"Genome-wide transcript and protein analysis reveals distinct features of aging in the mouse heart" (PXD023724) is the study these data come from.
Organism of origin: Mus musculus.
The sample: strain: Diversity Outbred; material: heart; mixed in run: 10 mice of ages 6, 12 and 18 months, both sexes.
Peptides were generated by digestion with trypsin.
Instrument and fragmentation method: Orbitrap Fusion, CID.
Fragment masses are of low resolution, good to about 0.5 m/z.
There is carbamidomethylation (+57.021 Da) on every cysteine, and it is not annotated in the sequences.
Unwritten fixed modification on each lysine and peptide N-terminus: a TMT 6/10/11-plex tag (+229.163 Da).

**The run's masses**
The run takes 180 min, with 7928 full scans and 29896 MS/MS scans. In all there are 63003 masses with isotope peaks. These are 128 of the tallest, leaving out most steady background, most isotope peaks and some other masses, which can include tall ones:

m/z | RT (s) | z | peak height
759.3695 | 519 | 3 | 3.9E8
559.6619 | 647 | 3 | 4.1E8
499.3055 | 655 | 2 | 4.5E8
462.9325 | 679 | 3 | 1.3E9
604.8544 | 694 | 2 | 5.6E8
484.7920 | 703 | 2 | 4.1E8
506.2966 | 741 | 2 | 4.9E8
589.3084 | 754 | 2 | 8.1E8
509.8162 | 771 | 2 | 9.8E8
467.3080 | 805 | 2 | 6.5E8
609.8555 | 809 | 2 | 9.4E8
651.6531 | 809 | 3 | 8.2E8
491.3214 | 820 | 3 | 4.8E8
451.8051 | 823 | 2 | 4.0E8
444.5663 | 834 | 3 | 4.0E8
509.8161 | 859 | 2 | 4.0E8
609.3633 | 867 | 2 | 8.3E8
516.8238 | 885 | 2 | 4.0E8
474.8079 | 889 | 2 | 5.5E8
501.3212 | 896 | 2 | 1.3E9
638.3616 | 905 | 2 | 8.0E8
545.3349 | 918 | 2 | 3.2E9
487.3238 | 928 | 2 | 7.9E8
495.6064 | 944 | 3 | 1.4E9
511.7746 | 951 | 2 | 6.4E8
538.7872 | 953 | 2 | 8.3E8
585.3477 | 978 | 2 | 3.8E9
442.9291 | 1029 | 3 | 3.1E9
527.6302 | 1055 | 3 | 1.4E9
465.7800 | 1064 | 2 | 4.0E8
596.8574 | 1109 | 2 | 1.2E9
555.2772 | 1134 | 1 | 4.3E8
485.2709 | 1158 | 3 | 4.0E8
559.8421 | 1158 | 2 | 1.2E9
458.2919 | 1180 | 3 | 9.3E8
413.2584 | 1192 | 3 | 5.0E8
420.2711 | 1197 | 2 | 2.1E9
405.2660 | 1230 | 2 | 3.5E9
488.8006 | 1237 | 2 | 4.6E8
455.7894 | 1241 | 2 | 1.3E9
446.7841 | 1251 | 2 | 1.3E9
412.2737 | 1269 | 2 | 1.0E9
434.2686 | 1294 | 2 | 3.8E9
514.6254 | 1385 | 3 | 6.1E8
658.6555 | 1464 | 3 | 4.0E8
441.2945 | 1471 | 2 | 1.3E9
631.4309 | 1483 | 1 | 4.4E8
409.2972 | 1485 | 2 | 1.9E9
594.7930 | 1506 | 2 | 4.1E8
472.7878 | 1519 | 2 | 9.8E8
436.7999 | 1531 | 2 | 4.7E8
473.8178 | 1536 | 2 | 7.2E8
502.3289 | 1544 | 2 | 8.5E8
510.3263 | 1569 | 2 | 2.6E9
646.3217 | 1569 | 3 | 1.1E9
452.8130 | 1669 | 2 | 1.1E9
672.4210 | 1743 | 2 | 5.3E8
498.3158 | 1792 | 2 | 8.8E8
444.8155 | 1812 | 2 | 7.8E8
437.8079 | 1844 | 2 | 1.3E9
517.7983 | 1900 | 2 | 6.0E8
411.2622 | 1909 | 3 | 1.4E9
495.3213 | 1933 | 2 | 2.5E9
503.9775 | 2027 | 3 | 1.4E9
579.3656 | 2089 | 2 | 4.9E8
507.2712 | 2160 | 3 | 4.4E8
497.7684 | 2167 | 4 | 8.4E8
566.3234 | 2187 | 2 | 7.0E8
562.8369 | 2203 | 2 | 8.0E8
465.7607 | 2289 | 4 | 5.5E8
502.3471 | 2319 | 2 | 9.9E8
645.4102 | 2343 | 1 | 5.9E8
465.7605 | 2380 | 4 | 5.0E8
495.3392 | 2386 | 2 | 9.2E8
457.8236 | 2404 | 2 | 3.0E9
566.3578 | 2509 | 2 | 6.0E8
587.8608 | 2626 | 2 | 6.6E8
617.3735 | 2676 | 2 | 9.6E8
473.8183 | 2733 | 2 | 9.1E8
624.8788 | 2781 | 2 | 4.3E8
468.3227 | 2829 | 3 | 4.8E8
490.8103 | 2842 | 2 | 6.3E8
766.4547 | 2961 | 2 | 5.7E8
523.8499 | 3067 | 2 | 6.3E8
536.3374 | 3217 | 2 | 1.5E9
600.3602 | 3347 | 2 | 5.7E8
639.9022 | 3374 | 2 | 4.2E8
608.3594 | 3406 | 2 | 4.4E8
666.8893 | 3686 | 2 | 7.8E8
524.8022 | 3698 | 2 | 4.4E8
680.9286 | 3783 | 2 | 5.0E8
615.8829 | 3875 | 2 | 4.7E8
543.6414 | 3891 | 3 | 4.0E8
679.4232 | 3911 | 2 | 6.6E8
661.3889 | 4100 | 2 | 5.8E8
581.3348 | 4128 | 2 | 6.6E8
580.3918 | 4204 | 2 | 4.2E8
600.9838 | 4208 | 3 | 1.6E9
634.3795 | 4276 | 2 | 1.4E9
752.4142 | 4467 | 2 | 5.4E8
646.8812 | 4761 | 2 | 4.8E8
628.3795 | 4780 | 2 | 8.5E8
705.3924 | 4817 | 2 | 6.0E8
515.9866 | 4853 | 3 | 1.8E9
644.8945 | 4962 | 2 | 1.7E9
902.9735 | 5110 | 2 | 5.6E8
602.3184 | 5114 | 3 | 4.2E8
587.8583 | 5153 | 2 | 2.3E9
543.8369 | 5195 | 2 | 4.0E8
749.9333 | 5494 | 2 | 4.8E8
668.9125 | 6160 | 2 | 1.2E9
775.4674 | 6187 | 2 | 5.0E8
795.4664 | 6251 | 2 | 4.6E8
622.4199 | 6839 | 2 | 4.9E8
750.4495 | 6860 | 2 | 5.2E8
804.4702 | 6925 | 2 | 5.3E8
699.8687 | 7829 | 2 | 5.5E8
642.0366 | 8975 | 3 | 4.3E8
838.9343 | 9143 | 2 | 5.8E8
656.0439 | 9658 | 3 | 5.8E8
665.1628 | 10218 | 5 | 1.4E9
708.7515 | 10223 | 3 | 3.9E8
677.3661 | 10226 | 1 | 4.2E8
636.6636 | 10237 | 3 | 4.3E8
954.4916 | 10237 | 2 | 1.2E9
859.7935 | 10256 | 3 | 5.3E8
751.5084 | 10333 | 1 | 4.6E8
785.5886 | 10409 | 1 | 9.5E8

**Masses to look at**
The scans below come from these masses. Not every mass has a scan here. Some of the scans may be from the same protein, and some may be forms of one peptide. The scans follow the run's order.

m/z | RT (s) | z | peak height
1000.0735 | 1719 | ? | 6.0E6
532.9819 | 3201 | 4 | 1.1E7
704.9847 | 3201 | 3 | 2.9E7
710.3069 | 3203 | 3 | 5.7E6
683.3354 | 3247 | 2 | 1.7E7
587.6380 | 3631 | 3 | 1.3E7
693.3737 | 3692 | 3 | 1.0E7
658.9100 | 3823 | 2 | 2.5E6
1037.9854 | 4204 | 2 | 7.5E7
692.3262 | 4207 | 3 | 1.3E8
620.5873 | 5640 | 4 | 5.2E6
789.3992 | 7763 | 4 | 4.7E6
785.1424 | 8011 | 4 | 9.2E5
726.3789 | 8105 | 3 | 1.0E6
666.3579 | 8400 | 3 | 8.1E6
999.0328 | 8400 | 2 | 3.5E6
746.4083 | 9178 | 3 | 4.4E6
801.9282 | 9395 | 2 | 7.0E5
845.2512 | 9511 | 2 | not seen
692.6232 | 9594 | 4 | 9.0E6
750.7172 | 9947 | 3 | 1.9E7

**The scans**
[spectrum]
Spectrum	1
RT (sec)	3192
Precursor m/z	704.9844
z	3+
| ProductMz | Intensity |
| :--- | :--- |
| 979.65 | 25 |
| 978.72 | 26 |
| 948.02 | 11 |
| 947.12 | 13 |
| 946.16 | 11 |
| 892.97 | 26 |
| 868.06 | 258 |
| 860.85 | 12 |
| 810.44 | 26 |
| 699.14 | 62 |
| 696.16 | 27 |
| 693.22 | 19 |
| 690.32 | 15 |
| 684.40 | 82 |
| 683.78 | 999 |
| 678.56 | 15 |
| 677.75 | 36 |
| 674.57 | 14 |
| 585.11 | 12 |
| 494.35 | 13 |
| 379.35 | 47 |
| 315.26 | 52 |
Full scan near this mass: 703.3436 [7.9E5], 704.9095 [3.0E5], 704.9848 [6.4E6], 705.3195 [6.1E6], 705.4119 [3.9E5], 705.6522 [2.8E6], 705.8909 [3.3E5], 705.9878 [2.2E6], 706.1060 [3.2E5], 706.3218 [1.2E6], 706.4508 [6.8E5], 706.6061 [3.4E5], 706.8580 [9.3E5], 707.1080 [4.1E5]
Best match: VGLIGSCTNSSYEDM(+15.99)GR, carrying a sodium ion in place of a proton (+21.982 Da) at an undetermined site - tentative, 40%; or none of these - tentative, 60%
From: Aconitate hydratase, mitochondrial (Aco2, Q99KI0), if the peptide is right
Labelled peaks: [(379.35, "y3"), (699.14, "prec-H2O+++"), (810.44, "b13++"), (868.06, "b14++"), (892.97, "y16++")]

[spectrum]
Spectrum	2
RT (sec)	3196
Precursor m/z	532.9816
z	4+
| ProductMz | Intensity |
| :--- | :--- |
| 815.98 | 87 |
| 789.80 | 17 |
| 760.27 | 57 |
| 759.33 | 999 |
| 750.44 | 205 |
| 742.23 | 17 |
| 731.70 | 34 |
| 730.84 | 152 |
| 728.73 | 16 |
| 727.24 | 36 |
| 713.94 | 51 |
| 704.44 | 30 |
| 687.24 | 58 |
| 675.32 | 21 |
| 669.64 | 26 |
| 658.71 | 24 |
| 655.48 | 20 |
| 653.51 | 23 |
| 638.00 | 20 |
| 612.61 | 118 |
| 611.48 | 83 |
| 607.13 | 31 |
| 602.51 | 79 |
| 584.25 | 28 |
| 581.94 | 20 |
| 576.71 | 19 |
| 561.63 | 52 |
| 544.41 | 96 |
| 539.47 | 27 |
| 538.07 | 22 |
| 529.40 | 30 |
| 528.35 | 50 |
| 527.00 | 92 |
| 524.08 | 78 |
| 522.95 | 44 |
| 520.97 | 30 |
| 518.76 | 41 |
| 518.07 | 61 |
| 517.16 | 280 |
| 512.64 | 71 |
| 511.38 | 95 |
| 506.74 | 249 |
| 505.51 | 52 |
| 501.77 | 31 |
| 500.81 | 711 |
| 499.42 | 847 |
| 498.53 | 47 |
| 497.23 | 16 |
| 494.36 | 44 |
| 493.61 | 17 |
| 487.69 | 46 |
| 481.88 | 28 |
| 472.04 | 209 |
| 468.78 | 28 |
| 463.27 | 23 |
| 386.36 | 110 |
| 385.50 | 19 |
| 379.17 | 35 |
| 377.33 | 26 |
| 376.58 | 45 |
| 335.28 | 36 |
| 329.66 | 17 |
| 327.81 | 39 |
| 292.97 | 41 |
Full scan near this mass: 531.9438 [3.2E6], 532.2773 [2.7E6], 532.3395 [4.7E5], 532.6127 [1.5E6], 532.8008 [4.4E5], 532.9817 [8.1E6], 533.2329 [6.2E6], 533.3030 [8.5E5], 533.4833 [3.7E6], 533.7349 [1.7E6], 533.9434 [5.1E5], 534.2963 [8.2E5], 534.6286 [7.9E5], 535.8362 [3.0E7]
Best match: VGLIGSCTNSSYEDM(+15.99)GR plus a calcium ion in place of two protons (+37.947 Da), site not determined - fairly confident, 90%
From: Aconitate hydratase, mitochondrial (Aco2, Q99KI0)
Labelled peaks: [(379.17, "y3"), (386.36, "b2"), (494.36, "y4"), (499.42, "b3"), (612.61, "b4"), (669.64, "b5"), (730.84, "y12++"), (750.44, "y13-H2O++"), (759.33, "y13++"), (815.98, "y14++")]

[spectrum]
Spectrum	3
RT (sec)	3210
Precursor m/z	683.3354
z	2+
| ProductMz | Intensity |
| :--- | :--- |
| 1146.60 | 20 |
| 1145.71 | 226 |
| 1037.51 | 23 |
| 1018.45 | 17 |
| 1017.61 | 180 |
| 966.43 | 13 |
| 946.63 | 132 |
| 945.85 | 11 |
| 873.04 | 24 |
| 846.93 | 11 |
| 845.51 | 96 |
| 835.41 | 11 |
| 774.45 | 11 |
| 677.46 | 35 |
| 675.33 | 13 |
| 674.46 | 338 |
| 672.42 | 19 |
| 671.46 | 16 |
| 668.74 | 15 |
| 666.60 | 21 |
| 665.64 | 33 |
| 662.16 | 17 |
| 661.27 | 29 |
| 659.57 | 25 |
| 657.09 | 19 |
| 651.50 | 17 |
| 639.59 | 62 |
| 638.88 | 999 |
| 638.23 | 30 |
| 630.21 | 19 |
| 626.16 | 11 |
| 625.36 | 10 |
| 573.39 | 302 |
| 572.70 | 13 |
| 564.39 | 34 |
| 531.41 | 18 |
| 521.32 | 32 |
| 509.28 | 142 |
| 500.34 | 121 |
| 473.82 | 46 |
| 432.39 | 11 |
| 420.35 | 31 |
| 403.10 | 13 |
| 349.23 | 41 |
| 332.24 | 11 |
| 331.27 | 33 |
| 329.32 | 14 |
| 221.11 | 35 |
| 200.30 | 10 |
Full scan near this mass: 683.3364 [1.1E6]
Best match: VAMQDATAQMA - confident, 99%
From: Aconitate hydratase, mitochondrial (Aco2, Q99KI0)
Labelled peaks: [(221.11, "y2"), (331.27, "y3-H2O"), (349.23, "y3"), (420.35, "y4"), (521.32, "y5"), (659.57, "b4"), (674.46, "prec-H2O++"), (774.45, "b5"), (845.51, "b6"), (946.63, "b7"), (1017.61, "b8"), (1018.45, "b8 13C"), (1037.51, "y10"), (1145.71, "b9"), (1146.60, "b9 13C")]

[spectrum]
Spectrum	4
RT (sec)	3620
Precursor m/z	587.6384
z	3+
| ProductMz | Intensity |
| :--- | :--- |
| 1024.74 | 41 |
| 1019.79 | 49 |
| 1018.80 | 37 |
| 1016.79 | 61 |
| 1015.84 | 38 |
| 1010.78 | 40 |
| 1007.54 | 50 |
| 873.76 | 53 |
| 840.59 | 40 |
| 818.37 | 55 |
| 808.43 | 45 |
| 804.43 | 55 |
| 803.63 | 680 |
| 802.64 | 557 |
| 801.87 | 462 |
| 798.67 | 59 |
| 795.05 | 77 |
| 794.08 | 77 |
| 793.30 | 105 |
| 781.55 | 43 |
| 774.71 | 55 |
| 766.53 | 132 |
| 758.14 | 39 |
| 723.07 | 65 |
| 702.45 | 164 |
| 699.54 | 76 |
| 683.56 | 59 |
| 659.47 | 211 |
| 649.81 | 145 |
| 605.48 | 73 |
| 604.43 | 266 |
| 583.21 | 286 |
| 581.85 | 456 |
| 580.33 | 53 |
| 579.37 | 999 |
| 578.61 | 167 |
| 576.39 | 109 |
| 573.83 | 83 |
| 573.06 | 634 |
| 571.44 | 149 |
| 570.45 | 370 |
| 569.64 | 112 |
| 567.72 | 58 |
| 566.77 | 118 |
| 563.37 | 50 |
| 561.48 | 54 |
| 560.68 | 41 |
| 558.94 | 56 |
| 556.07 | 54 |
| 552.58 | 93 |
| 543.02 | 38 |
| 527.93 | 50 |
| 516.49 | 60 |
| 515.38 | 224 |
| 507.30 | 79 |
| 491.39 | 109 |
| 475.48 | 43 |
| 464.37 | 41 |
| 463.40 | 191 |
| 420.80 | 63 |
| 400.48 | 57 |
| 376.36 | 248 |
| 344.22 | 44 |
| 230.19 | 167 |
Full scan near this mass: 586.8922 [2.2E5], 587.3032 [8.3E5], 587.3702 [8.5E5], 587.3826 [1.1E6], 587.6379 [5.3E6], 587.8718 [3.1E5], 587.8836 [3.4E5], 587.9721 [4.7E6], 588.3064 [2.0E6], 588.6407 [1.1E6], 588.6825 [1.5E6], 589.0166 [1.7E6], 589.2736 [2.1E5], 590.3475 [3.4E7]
Best match: SFDQLTPEESK + a sodium ion in place of a proton (+21.982 Da) (site open) - fairly confident, 90%
From: Calumenin (Calu, O35887)
Labelled peaks: [(376.36, "y1"), (420.80, "y5++"), (463.40, "y2"), (527.93, "y7++"), (579.37, "b3"), (580.33, "b3 13C"), (581.85, "prec-H2O+++"), (649.81, "b9++ or y9++"), (723.07, "y10++"), (840.59, "y5")]

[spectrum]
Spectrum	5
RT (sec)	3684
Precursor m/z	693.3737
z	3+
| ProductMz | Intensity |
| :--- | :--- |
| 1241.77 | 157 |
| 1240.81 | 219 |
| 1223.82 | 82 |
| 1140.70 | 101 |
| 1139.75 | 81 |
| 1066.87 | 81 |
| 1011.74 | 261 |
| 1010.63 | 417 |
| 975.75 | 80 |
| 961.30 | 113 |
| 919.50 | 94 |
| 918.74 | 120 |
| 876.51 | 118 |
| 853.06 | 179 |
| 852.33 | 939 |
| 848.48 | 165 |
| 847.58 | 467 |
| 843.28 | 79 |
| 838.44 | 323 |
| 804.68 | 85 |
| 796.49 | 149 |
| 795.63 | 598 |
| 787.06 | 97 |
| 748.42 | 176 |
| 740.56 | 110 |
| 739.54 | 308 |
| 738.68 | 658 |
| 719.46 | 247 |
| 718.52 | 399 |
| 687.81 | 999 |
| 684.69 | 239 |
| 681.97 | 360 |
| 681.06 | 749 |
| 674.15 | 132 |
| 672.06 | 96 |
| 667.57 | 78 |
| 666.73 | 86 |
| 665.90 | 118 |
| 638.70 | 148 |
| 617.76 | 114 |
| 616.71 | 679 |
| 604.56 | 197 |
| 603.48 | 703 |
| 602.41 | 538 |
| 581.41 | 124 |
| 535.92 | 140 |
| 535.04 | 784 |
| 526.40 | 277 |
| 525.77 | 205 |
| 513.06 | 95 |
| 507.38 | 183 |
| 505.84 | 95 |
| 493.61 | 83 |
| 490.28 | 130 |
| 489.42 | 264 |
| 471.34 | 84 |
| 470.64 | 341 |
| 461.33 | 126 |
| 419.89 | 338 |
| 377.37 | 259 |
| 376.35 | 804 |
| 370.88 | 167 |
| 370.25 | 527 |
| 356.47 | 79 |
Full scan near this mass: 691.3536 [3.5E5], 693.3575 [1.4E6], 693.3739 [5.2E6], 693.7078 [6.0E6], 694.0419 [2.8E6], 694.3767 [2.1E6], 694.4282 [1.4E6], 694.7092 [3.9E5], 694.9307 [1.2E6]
Best match: TTGLHVTEYEDNLK - confident, 99%
From: Electron transfer flavoprotein-ubiquinone oxidoreductase, mitochondrial (Etfdh, Q921G7)
Labelled peaks: [(370.25, "b5++"), (376.35, "y1"), (377.37, "y1 13C"), (419.89, "b6++"), (461.33, "a3 or b7-H2O++"), (470.64, "b7++"), (471.34, "b3-H2O or y2-H2O"), (489.42, "y2"), (505.84, "y6++"), (535.04, "b8++"), (602.41, "b4"), (603.48, "y3"), (604.56, "y3 13C"), (616.71, "b9++"), (672.06, "b10-H2O++"), (681.06, "b10++"), (687.81, "prec-H2O+++"), (718.52, "y4"), (738.68, "b11++"), (795.63, "y11++ or b12++"), (838.44, "b6"), (843.28, "b13-H2O++"), (847.58, "y5"), (848.48, "y5 13C"), (852.33, "b13++"), (1010.63, "y6"), (1011.74, "y6 13C"), (1139.75, "y7"), (1240.81, "y8"), (1241.77, "y8 13C")]

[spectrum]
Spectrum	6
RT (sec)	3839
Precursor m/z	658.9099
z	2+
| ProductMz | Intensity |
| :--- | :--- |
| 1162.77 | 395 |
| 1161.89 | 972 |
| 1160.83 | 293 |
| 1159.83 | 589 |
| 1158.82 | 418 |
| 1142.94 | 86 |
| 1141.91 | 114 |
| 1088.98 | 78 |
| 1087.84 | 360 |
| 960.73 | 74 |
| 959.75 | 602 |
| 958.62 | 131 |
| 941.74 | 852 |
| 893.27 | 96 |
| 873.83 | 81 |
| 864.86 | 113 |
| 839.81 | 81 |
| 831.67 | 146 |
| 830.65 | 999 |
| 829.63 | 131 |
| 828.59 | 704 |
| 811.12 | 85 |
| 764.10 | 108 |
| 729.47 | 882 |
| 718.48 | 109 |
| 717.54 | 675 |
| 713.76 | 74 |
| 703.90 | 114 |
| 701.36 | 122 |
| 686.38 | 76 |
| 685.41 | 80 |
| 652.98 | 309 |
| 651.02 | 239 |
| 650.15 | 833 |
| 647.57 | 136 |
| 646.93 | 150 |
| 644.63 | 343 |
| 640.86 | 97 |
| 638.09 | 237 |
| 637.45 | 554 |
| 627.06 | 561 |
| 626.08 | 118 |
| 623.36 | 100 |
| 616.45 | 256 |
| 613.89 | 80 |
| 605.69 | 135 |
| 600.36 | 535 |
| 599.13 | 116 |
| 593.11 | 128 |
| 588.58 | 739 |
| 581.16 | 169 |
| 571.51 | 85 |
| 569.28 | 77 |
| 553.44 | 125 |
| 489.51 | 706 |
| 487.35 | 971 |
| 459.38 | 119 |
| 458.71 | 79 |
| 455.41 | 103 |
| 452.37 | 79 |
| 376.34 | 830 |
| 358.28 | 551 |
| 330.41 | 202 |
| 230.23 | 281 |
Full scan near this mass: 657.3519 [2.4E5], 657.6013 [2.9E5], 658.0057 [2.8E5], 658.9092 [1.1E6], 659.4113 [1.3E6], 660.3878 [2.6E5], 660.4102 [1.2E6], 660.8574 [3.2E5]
Best match: QEIEVLK - confident, 99%
From: Kinectin (Ktn1, Q61595) (or a close relative)
Labelled peaks: [(330.41, "a1"), (358.28, "b1"), (376.34, "y1"), (459.38, "a2"), (487.35, "b2"), (489.51, "y2"), (571.51, "y3-NH3"), (588.58, "y3"), (600.36, "b3"), (650.15, "prec-H2O++"), (717.54, "y4"), (718.48, "y4 13C"), (729.47, "b4"), (828.59, "b5"), (829.63, "b5 13C"), (830.65, "y5"), (831.67, "y5 13C"), (941.74, "b6"), (959.75, "y6"), (960.73, "y6 13C")]

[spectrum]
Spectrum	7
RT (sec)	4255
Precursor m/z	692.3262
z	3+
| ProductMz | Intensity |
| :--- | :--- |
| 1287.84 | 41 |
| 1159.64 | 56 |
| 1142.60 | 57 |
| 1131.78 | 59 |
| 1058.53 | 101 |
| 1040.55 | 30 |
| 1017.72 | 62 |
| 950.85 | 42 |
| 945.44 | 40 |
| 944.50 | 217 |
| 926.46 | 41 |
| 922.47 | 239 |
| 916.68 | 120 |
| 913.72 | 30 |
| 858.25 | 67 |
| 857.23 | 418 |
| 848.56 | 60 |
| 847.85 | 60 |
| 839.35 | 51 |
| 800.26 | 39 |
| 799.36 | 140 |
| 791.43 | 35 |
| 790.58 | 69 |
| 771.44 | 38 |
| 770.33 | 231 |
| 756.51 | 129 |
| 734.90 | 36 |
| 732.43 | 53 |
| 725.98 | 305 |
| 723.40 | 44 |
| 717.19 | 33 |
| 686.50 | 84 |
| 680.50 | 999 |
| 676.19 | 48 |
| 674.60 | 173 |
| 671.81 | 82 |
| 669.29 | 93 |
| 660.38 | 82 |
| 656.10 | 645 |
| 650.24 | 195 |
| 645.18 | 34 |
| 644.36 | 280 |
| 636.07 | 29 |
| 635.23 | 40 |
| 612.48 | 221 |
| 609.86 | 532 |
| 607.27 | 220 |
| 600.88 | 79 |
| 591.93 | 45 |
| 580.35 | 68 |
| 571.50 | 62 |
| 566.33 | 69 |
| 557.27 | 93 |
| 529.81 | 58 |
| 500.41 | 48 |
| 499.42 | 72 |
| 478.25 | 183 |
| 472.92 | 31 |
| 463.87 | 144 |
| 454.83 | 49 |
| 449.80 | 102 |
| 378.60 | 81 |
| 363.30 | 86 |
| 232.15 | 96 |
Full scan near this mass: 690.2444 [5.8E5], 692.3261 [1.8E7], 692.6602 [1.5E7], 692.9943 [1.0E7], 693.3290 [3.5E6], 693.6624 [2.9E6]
Relative to scan 2, this peptide measures about 53.94 Da lighter. The peaks in common include that scan's b3, b4 and b5. Moved by the same mass, divided by the ion's charge: that scan's y13++ to 732.43.
Best match: VGLIGSCTNSSYEDMGR - confident, 99%
From: Aconitate hydratase, mitochondrial (Aco2, Q99KI0)
Labelled peaks: [(232.15, "y2"), (363.30, "y3"), (463.87, "y8-H2O++"), (472.92, "y8++"), (478.25, "y4"), (499.42, "b3"), (529.81, "y9++"), (557.27, "b9-H2O++"), (566.33, "b9++"), (580.35, "y10++"), (600.88, "b10-H2O++"), (607.27, "y5"), (609.86, "b10++"), (612.48, "b4"), (644.36, "b11-H2O++"), (660.38, "y11++"), (669.29, "b5"), (686.50, "prec-H2O+++"), (725.98, "b12-H2O++"), (732.43, "y13++"), (734.90, "b12++"), (756.51, "b6"), (770.33, "y6"), (771.44, "y6 13C"), (790.58, "b13-H2O++"), (799.36, "b13++"), (839.35, "y7-H2O"), (857.23, "b14++ or y7"), (916.68, "b7"), (922.47, "b15++"), (944.50, "y8"), (945.44, "y8 13C"), (1017.72, "b8"), (1058.53, "y9"), (1131.78, "b9"), (1159.64, "y10")]

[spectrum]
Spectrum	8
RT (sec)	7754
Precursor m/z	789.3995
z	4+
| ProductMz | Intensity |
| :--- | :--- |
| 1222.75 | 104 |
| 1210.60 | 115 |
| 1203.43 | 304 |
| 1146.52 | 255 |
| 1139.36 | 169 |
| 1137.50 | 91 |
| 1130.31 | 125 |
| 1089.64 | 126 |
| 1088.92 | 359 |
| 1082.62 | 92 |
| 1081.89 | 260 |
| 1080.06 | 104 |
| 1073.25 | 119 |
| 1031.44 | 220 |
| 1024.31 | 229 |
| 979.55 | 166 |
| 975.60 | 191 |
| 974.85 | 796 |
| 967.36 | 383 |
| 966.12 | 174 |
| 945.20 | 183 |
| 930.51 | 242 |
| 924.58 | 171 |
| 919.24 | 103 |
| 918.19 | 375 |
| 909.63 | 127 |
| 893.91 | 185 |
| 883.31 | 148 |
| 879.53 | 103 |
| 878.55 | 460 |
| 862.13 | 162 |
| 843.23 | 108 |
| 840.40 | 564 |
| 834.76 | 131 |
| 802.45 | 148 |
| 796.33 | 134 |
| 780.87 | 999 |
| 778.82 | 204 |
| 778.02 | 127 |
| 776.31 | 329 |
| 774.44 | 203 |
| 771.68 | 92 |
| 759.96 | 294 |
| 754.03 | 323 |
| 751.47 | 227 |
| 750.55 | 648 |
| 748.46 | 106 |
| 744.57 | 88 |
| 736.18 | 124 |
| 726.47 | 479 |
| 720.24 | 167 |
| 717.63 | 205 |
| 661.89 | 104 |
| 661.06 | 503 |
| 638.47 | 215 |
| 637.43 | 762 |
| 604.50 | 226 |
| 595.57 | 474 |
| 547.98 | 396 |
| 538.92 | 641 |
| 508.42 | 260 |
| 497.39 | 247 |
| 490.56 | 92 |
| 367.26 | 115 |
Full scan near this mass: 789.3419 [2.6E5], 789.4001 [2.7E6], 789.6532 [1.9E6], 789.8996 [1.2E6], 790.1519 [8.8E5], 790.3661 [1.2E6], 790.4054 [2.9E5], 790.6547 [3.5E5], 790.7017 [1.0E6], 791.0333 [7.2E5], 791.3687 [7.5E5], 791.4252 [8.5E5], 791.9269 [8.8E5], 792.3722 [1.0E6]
Best match: HPNGTQETILLNHTFNETQIEWFR - confident, 99%
From: Aconitate hydratase, mitochondrial (Aco2, Q99KI0)
Labelled peaks: [(367.26, "b1"), (497.39, "b7++"), (508.42, "y3"), (547.98, "b8++"), (604.50, "b9++"), (637.43, "y4"), (638.47, "y4 13C"), (661.06, "b10++"), (717.63, "b11++"), (726.47, "b17+++"), (750.55, "y5"), (751.47, "y5 13C"), (774.44, "b12++"), (840.40, "b20+++"), (843.23, "b13++"), (878.55, "y6"), (879.53, "y6 13C"), (893.91, "b14++"), (918.19, "y14++"), (930.51, "y23+++"), (967.36, "b15++"), (974.85, "y15++"), (975.60, "b7-H2O"), (979.55, "y7"), (1024.31, "b16++"), (1031.44, "y16++"), (1081.89, "y17++"), (1088.92, "b17++"), (1130.31, "b18-H2O++"), (1139.36, "b18++"), (1146.52, "y18++"), (1203.43, "b19++"), (1210.60, "y19++"), (1222.75, "y9")]

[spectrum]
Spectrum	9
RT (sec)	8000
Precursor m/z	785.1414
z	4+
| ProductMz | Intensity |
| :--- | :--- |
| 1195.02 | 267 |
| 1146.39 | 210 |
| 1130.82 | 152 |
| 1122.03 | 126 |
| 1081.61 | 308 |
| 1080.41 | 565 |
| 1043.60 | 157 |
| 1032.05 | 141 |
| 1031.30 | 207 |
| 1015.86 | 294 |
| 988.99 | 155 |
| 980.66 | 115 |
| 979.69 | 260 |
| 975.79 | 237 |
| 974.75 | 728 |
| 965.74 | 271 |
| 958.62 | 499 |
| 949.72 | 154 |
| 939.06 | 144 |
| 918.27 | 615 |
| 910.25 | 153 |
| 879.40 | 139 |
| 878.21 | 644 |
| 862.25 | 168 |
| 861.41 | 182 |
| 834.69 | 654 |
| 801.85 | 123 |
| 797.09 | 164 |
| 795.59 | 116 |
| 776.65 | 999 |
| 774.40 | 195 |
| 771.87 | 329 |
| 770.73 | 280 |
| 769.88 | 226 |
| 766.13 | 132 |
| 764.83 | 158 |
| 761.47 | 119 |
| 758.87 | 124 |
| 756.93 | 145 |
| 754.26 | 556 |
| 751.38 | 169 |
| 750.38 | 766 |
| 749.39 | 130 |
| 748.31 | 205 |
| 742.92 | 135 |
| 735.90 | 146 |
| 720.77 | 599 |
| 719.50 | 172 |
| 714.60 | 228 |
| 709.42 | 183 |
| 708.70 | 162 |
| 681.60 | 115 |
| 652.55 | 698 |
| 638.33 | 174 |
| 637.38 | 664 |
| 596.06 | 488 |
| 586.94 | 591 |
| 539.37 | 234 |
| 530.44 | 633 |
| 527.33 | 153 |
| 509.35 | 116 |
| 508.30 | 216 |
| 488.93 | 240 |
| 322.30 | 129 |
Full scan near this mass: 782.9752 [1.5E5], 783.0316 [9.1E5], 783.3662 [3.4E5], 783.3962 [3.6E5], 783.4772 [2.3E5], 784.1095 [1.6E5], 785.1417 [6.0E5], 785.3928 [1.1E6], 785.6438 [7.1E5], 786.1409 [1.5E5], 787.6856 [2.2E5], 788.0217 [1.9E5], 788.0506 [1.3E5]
Compared with scan 8, this peptide measures about 17.03 Da lighter. The peaks in common include that scan's y3, y4, y5, y7, y14++, y15++, y16++ and y18++. Moved by the same mass, divided by the ion's charge: scan 8's b7++ to 488.93, b8++ to 539.37, b9++ to 596.06, b10++ to 652.55, b12++ to 766.13.
Best match: HPN(-17.03)GTQETILLNHTFNETQIEWFR - tentative, 55%; or HPNGTQ(-17.03)ETILLNHTFNETQIEWFR - doubtful, 30%; or none of these - doubtful, 15%
From: Aconitate hydratase, mitochondrial (Aco2, Q99KI0)
Labelled peaks (first sequence): [(322.30, "y2"), (488.93, "b7++"), (508.30, "y3"), (539.37, "b8++"), (596.06, "b9++"), (637.38, "y4"), (638.33, "y4 13C"), (652.55, "b10++"), (719.50, "b5"), (720.77, "b17+++"), (735.90, "y11++"), (750.38, "y5"), (751.38, "y5 13C"), (754.26, "b18+++"), (756.93, "b12-H2O++"), (766.13, "b12++"), (834.69, "b13++ or b20+++"), (861.41, "y13++ or y6-NH3"), (918.27, "y14++"), (949.72, "b15-H2O++"), (958.62, "b15++"), (974.75, "y15++"), (979.69, "y7"), (980.66, "y7 13C"), (1015.86, "b16++"), (1031.30, "y16++"), (1080.41, "b17++"), (1130.82, "b18++"), (1146.39, "y18++"), (1195.02, "b19++")]

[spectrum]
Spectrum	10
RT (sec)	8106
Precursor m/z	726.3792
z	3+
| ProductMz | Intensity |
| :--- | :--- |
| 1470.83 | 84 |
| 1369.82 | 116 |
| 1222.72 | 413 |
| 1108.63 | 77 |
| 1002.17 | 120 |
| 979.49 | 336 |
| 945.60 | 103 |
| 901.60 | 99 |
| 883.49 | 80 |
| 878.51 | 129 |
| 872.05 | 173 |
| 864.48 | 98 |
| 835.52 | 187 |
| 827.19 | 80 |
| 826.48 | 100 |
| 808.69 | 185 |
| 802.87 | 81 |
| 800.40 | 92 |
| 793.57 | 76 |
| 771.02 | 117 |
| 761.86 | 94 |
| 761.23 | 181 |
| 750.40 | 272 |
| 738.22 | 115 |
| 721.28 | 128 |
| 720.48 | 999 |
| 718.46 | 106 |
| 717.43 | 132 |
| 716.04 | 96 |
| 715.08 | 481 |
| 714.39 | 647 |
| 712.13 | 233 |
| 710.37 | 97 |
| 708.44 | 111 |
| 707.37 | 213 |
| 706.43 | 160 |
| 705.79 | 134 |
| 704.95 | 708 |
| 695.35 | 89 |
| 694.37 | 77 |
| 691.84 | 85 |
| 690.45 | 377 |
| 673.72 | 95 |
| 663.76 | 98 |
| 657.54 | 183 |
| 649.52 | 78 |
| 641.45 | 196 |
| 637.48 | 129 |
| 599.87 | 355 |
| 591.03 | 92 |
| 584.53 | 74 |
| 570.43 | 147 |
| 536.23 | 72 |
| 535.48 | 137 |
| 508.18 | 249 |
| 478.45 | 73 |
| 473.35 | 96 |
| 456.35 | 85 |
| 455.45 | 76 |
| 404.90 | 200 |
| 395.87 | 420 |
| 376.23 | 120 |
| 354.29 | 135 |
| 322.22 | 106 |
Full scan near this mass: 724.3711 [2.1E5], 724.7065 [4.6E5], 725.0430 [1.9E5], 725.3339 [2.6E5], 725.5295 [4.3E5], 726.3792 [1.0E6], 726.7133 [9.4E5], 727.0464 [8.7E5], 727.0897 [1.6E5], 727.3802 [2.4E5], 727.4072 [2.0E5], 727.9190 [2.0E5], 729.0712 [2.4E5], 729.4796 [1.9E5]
Against scan 8, this peptide measures about 977.45 Da lighter. Recurring here: scan 8's y3, y4, y5, y6, y7 and y9. Moved by the same mass, divided by the ion's charge: that scan's b13++ to 354.29 (b4++ here), b14++ to 404.90 (b5++ here), b15++ to 478.45 (b6++ here), b16++ to 535.48 (b7++ here), b17++ to 599.87 (b8++ here).
Best match: LLNHTFNETQIEWFR - confident, 99%
From: Aconitate hydratase, mitochondrial (Aco2, Q99KI0)
Labelled peaks: [(322.22, "y2"), (354.29, "b4++"), (404.90, "b5++"), (456.35, "b2"), (478.45, "b6++"), (508.18, "y3"), (535.48, "b7++"), (570.43, "b3"), (591.03, "b8-H2O++"), (599.87, "b8++"), (637.48, "y4"), (641.45, "b9-H2O++"), (690.45, "b4-NH3"), (707.37, "b4"), (708.44, "b4 13C"), (714.39, "b10++"), (720.48, "prec-H2O+++"), (750.40, "y5"), (771.02, "b11++"), (808.69, "b5"), (826.48, "b12-H2O++"), (835.52, "b12++"), (878.51, "y6"), (979.49, "y7"), (1002.17, "b14++"), (1108.63, "y8"), (1222.72, "y9"), (1369.82, "y10"), (1470.83, "y11")]

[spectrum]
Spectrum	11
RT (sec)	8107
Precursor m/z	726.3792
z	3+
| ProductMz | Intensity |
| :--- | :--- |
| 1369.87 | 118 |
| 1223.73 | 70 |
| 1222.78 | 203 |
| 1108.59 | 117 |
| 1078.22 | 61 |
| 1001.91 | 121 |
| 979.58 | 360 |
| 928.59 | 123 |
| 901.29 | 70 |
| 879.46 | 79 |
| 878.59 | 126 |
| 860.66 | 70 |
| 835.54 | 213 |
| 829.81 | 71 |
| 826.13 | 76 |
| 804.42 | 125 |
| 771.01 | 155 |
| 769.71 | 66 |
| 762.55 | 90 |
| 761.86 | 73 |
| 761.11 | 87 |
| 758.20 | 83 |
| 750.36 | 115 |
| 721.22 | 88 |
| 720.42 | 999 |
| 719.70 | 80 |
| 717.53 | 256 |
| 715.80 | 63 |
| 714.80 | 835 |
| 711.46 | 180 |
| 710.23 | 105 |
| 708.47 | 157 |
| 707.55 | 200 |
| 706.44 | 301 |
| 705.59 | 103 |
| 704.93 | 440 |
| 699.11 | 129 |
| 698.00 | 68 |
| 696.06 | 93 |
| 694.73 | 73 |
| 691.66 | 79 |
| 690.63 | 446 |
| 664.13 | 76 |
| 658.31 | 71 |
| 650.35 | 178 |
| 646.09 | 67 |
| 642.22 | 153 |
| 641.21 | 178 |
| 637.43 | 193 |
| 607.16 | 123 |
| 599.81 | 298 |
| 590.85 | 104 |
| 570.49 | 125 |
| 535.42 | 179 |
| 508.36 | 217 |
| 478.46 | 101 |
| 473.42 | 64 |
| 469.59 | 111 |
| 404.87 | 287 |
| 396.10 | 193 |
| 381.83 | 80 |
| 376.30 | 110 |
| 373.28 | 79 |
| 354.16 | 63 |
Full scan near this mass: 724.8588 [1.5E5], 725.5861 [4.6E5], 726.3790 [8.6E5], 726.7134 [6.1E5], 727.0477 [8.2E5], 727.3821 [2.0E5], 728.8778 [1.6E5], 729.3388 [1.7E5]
Same precursor as scan 10 and at about the same time. Recurring here: scan 10's y3, y4, y5, y6, y7, y8, y9 and y10.
Best match: LLNHTFNETQIEWFR - confident, 99%
From: Aconitate hydratase, mitochondrial (Aco2, Q99KI0)
Labelled peaks: [(404.87, "b5++"), (478.46, "b6++"), (508.36, "y3"), (535.42, "b7++"), (570.49, "b3"), (599.81, "b8++"), (637.43, "y4"), (650.35, "b9++"), (705.59, "b10-H2O++"), (714.80, "b10++"), (720.42, "prec-H2O+++"), (750.36, "y5"), (771.01, "b11++"), (804.42, "y12++"), (835.54, "b12++"), (860.66, "y6-H2O"), (878.59, "y6"), (879.46, "y6 13C"), (928.59, "b13++"), (979.58, "y7"), (1108.59, "y8"), (1222.78, "y9"), (1223.73, "y9 13C"), (1369.87, "y10")]

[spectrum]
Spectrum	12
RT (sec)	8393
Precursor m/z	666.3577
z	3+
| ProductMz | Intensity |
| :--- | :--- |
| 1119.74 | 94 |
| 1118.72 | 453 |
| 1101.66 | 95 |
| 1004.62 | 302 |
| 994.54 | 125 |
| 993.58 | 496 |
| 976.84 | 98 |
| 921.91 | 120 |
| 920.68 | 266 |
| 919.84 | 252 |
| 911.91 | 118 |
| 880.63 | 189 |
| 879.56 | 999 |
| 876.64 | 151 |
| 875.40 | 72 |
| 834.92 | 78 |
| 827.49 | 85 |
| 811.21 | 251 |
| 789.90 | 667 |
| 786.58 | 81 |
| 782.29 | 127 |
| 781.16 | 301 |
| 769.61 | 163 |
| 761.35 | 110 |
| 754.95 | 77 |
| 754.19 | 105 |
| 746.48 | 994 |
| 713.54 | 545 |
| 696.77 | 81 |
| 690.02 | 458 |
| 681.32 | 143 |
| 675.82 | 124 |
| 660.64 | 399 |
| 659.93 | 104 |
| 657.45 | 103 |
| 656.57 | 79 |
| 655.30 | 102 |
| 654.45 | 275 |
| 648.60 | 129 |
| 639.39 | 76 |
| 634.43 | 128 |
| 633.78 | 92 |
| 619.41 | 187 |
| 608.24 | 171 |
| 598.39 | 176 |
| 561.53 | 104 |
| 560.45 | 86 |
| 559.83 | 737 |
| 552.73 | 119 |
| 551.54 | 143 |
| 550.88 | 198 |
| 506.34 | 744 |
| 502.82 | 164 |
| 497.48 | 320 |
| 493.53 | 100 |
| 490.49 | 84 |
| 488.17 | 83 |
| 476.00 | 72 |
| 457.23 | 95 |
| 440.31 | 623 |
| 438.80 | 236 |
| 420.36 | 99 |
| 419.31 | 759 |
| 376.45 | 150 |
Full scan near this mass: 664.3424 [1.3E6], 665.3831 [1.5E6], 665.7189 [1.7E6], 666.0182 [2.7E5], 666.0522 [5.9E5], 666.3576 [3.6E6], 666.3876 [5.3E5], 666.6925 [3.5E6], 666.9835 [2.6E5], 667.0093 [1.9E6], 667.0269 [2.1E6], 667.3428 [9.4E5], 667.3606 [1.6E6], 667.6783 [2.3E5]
Best match: VVGLDYQNPYLSPFR - confident, 99%
From: Electron transfer flavoprotein-ubiquinone oxidoreductase, mitochondrial (Etfdh, Q921G7)
Labelled peaks: [(419.31, "y3"), (420.36, "y3 13C"), (440.31, "y7++"), (497.48, "y8++"), (502.82, "b7++"), (506.34, "y4"), (550.88, "b8-H2O++"), (559.83, "b8++"), (561.53, "y9++"), (598.39, "b4"), (619.41, "y5"), (660.64, "prec-H2O+++"), (690.02, "b10++"), (713.54, "b5"), (746.48, "b11++"), (781.16, "b12-H2O++"), (789.90, "b12++"), (834.92, "y14++"), (876.64, "b6"), (879.56, "y7"), (880.63, "y7 13C"), (993.58, "y8"), (994.54, "y8 13C"), (1004.62, "b7"), (1118.72, "b8"), (1119.74, "b8 13C")]

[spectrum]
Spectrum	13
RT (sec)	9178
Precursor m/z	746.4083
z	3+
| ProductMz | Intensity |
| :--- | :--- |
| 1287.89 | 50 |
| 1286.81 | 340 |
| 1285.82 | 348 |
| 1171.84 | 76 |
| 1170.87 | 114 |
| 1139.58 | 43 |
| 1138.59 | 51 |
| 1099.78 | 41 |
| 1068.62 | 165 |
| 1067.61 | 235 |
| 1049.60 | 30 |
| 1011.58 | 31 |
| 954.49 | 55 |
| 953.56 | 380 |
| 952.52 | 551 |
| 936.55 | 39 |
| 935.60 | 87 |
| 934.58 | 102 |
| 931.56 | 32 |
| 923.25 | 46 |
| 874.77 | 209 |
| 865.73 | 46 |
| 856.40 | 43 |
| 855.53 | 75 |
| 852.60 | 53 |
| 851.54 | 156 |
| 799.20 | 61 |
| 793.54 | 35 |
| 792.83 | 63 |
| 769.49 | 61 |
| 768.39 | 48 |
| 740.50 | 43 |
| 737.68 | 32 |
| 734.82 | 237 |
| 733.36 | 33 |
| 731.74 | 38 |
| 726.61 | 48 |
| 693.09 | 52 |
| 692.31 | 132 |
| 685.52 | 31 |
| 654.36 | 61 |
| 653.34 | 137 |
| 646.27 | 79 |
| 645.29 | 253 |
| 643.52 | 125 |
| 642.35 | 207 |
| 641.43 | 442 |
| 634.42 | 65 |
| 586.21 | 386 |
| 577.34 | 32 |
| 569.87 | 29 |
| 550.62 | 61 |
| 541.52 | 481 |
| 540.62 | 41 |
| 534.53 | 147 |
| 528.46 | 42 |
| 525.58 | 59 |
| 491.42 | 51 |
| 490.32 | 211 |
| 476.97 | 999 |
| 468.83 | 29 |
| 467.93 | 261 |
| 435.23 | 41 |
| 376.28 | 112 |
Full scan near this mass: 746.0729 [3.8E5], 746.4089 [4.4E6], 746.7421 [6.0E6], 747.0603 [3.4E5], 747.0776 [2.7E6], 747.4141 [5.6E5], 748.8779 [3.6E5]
Best match: QGLLPLTFADPSDYNK - confident, 99%
From: Aconitate hydratase, mitochondrial (Aco2, Q99KI0)
Labelled peaks: [(376.28, "y1"), (476.97, "y6++ or b7++"), (490.32, "y2"), (491.42, "y2 13C"), (528.46, "b3"), (534.53, "y7++"), (541.52, "b8-H2O++"), (569.87, "y8++"), (586.21, "b9++"), (641.43, "b4"), (642.35, "b4 13C"), (653.34, "y3"), (654.36, "y3 13C"), (692.31, "b11++"), (768.39, "y4"), (799.20, "y12++"), (851.54, "b6"), (852.60, "b6 13C"), (874.77, "b14++"), (934.58, "b7-H2O or y6-H2O"), (952.52, "y6"), (953.56, "y6 13C"), (1049.60, "y7-H2O"), (1067.61, "y7"), (1068.62, "y7 13C"), (1099.78, "b8"), (1138.59, "y8"), (1139.58, "y8 13C"), (1170.87, "b9"), (1171.84, "b9 13C"), (1285.82, "b10 or y9")]

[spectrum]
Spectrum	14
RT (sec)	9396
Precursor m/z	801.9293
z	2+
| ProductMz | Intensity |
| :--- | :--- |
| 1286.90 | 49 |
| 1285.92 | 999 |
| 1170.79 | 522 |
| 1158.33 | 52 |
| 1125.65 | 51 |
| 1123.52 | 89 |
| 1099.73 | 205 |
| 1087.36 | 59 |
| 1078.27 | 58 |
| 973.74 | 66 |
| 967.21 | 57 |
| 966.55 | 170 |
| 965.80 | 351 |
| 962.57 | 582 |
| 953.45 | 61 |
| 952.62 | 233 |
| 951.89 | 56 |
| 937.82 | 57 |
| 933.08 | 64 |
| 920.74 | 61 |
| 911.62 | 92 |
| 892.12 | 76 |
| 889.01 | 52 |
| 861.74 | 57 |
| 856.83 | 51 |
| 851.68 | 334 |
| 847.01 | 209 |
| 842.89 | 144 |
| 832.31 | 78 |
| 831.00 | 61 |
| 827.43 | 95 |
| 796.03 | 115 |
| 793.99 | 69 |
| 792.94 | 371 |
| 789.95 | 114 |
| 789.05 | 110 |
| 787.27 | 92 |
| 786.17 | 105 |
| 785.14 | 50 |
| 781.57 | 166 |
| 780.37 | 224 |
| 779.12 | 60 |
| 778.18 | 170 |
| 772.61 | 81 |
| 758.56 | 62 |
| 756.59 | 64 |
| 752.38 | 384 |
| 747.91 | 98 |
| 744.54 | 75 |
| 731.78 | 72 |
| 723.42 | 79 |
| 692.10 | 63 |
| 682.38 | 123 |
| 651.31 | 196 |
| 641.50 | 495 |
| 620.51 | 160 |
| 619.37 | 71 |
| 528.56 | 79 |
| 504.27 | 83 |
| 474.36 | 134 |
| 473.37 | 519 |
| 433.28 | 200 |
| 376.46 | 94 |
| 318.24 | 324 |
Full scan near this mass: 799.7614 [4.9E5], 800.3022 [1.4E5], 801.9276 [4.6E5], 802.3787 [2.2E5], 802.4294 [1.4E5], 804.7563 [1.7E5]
Relative to scan 13, the neutral mass is about 634.36 Da lighter. Shared peaks include scan 13's b3, b4, b6, b8 and b9. Shifted by that mass: that scan's y6 to 318.24 (y3 here), y7 to 433.28 (y4 here), y8 to 504.27 (y5 here).
Best match: QGLLPLTFADPSD - confident, 99%
From: Aconitate hydratase, mitochondrial (Aco2, Q99KI0)
Labelled peaks: [(318.24, "y3"), (433.28, "y4"), (504.27, "y5"), (528.56, "b3"), (641.50, "b4"), (651.31, "y6"), (752.38, "y7"), (792.94, "prec-H2O++"), (851.68, "b6"), (952.62, "b7"), (953.45, "b7 13C"), (962.57, "y9"), (1099.73, "b8"), (1170.79, "b9"), (1285.92, "b10"), (1286.90, "b10 13C")]

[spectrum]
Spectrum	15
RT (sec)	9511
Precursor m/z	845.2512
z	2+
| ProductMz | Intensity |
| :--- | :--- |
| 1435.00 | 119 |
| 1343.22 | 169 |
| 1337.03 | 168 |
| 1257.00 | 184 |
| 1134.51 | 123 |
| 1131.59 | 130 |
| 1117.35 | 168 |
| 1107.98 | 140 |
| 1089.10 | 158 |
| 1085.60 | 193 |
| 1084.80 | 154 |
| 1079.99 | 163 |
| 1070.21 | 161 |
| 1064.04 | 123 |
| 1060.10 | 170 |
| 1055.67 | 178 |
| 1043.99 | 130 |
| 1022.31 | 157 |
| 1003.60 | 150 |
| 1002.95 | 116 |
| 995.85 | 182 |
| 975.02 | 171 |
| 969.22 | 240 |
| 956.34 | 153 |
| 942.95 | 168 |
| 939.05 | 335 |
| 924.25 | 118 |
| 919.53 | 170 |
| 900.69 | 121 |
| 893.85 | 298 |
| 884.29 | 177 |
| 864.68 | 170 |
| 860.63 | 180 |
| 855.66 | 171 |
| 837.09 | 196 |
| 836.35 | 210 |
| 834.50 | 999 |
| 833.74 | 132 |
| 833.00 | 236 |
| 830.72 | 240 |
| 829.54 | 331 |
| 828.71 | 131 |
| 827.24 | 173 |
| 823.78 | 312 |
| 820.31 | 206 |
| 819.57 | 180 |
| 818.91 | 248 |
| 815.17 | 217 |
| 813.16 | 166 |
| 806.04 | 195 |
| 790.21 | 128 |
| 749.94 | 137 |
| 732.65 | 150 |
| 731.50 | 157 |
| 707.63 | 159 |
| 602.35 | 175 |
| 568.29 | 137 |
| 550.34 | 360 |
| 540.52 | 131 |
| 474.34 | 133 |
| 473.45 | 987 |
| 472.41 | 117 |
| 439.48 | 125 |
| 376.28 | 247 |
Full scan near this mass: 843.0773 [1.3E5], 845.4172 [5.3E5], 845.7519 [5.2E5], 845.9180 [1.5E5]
Best match: not identified

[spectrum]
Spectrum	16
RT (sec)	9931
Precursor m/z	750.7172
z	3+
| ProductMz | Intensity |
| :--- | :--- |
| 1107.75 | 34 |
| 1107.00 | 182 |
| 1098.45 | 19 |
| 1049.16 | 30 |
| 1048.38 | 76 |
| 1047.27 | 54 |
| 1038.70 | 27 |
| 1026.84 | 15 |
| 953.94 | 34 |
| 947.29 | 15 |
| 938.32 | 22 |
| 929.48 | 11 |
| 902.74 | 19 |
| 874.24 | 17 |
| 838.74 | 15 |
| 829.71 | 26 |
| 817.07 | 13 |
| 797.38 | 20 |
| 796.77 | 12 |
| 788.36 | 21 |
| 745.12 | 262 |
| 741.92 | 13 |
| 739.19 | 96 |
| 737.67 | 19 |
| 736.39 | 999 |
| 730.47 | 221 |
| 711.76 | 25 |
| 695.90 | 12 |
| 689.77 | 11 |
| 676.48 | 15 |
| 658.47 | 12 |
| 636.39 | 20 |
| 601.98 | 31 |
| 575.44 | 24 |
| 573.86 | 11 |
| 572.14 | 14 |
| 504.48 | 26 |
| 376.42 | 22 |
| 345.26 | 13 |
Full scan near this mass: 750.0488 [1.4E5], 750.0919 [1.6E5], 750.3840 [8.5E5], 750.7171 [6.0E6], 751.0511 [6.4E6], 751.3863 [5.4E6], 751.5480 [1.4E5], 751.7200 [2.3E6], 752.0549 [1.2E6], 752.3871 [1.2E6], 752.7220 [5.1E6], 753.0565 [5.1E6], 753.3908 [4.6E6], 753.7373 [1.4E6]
Best match: none found

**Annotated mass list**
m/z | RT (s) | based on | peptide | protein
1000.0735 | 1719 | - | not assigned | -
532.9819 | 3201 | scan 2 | VGLIGSCTNSSYEDM(+15.99)GR and a calcium ion in place of two protons (+37.947 Da), position not fixed by the fragments | Aco2
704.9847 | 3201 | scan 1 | VGLIGSCTNSSYEDM(+15.99)GR plus a sodium ion in place of a proton (+21.982 Da), site not determined (only a guess) | Aco2, if the peptide is right
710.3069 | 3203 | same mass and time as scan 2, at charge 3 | VGLIGSCTNSSYEDM(+15.99)GR, carrying a calcium ion in place of two protons (+37.947 Da) at an undetermined site | Aco2
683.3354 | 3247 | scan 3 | VAMQDATAQMA | Aco2
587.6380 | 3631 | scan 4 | SFDQLTPEESK + a sodium ion in place of a proton (+21.982 Da) (site open) | Calu
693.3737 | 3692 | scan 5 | TTGLHVTEYEDNLK | Etfdh
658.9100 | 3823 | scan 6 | QEIEVLK | Ktn1 (or a close relative)
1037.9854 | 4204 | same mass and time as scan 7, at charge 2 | VGLIGSCTNSSYEDMGR | Aco2
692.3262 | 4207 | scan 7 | VGLIGSCTNSSYEDMGR | Aco2
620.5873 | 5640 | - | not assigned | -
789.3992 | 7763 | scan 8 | HPNGTQETILLNHTFNETQIEWFR | Aco2
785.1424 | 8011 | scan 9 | HPN(-17.03)GTQETILLNHTFNETQIEWFR (site uncertain) | Aco2
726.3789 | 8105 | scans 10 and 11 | LLNHTFNETQIEWFR | Aco2
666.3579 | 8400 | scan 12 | VVGLDYQNPYLSPFR | Etfdh
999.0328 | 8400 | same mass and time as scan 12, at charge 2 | VVGLDYQNPYLSPFR | Etfdh
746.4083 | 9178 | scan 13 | QGLLPLTFADPSDYNK | Aco2
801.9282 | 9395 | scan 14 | QGLLPLTFADPSD | Aco2
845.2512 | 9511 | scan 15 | not assigned | -
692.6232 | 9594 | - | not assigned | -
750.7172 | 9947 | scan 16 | not assigned | -

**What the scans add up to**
- Scans 2, 3, 7, 8, 9, 10, 11, 13 and 14: 6 peptides of Aconitate hydratase, mitochondrial (Aco2, Q99KI0). These scans cover residues 96-106, 379-395, 702-717 and 744-767 of its 780 residues. Scan 1 may belong here too.
- Scans 5 and 12: 2 peptides of Electron transfer flavoprotein-ubiquinone oxidoreductase, mitochondrial (Etfdh, Q921G7). These scans cover residues 323-337 and 426-439 of its 616 residues.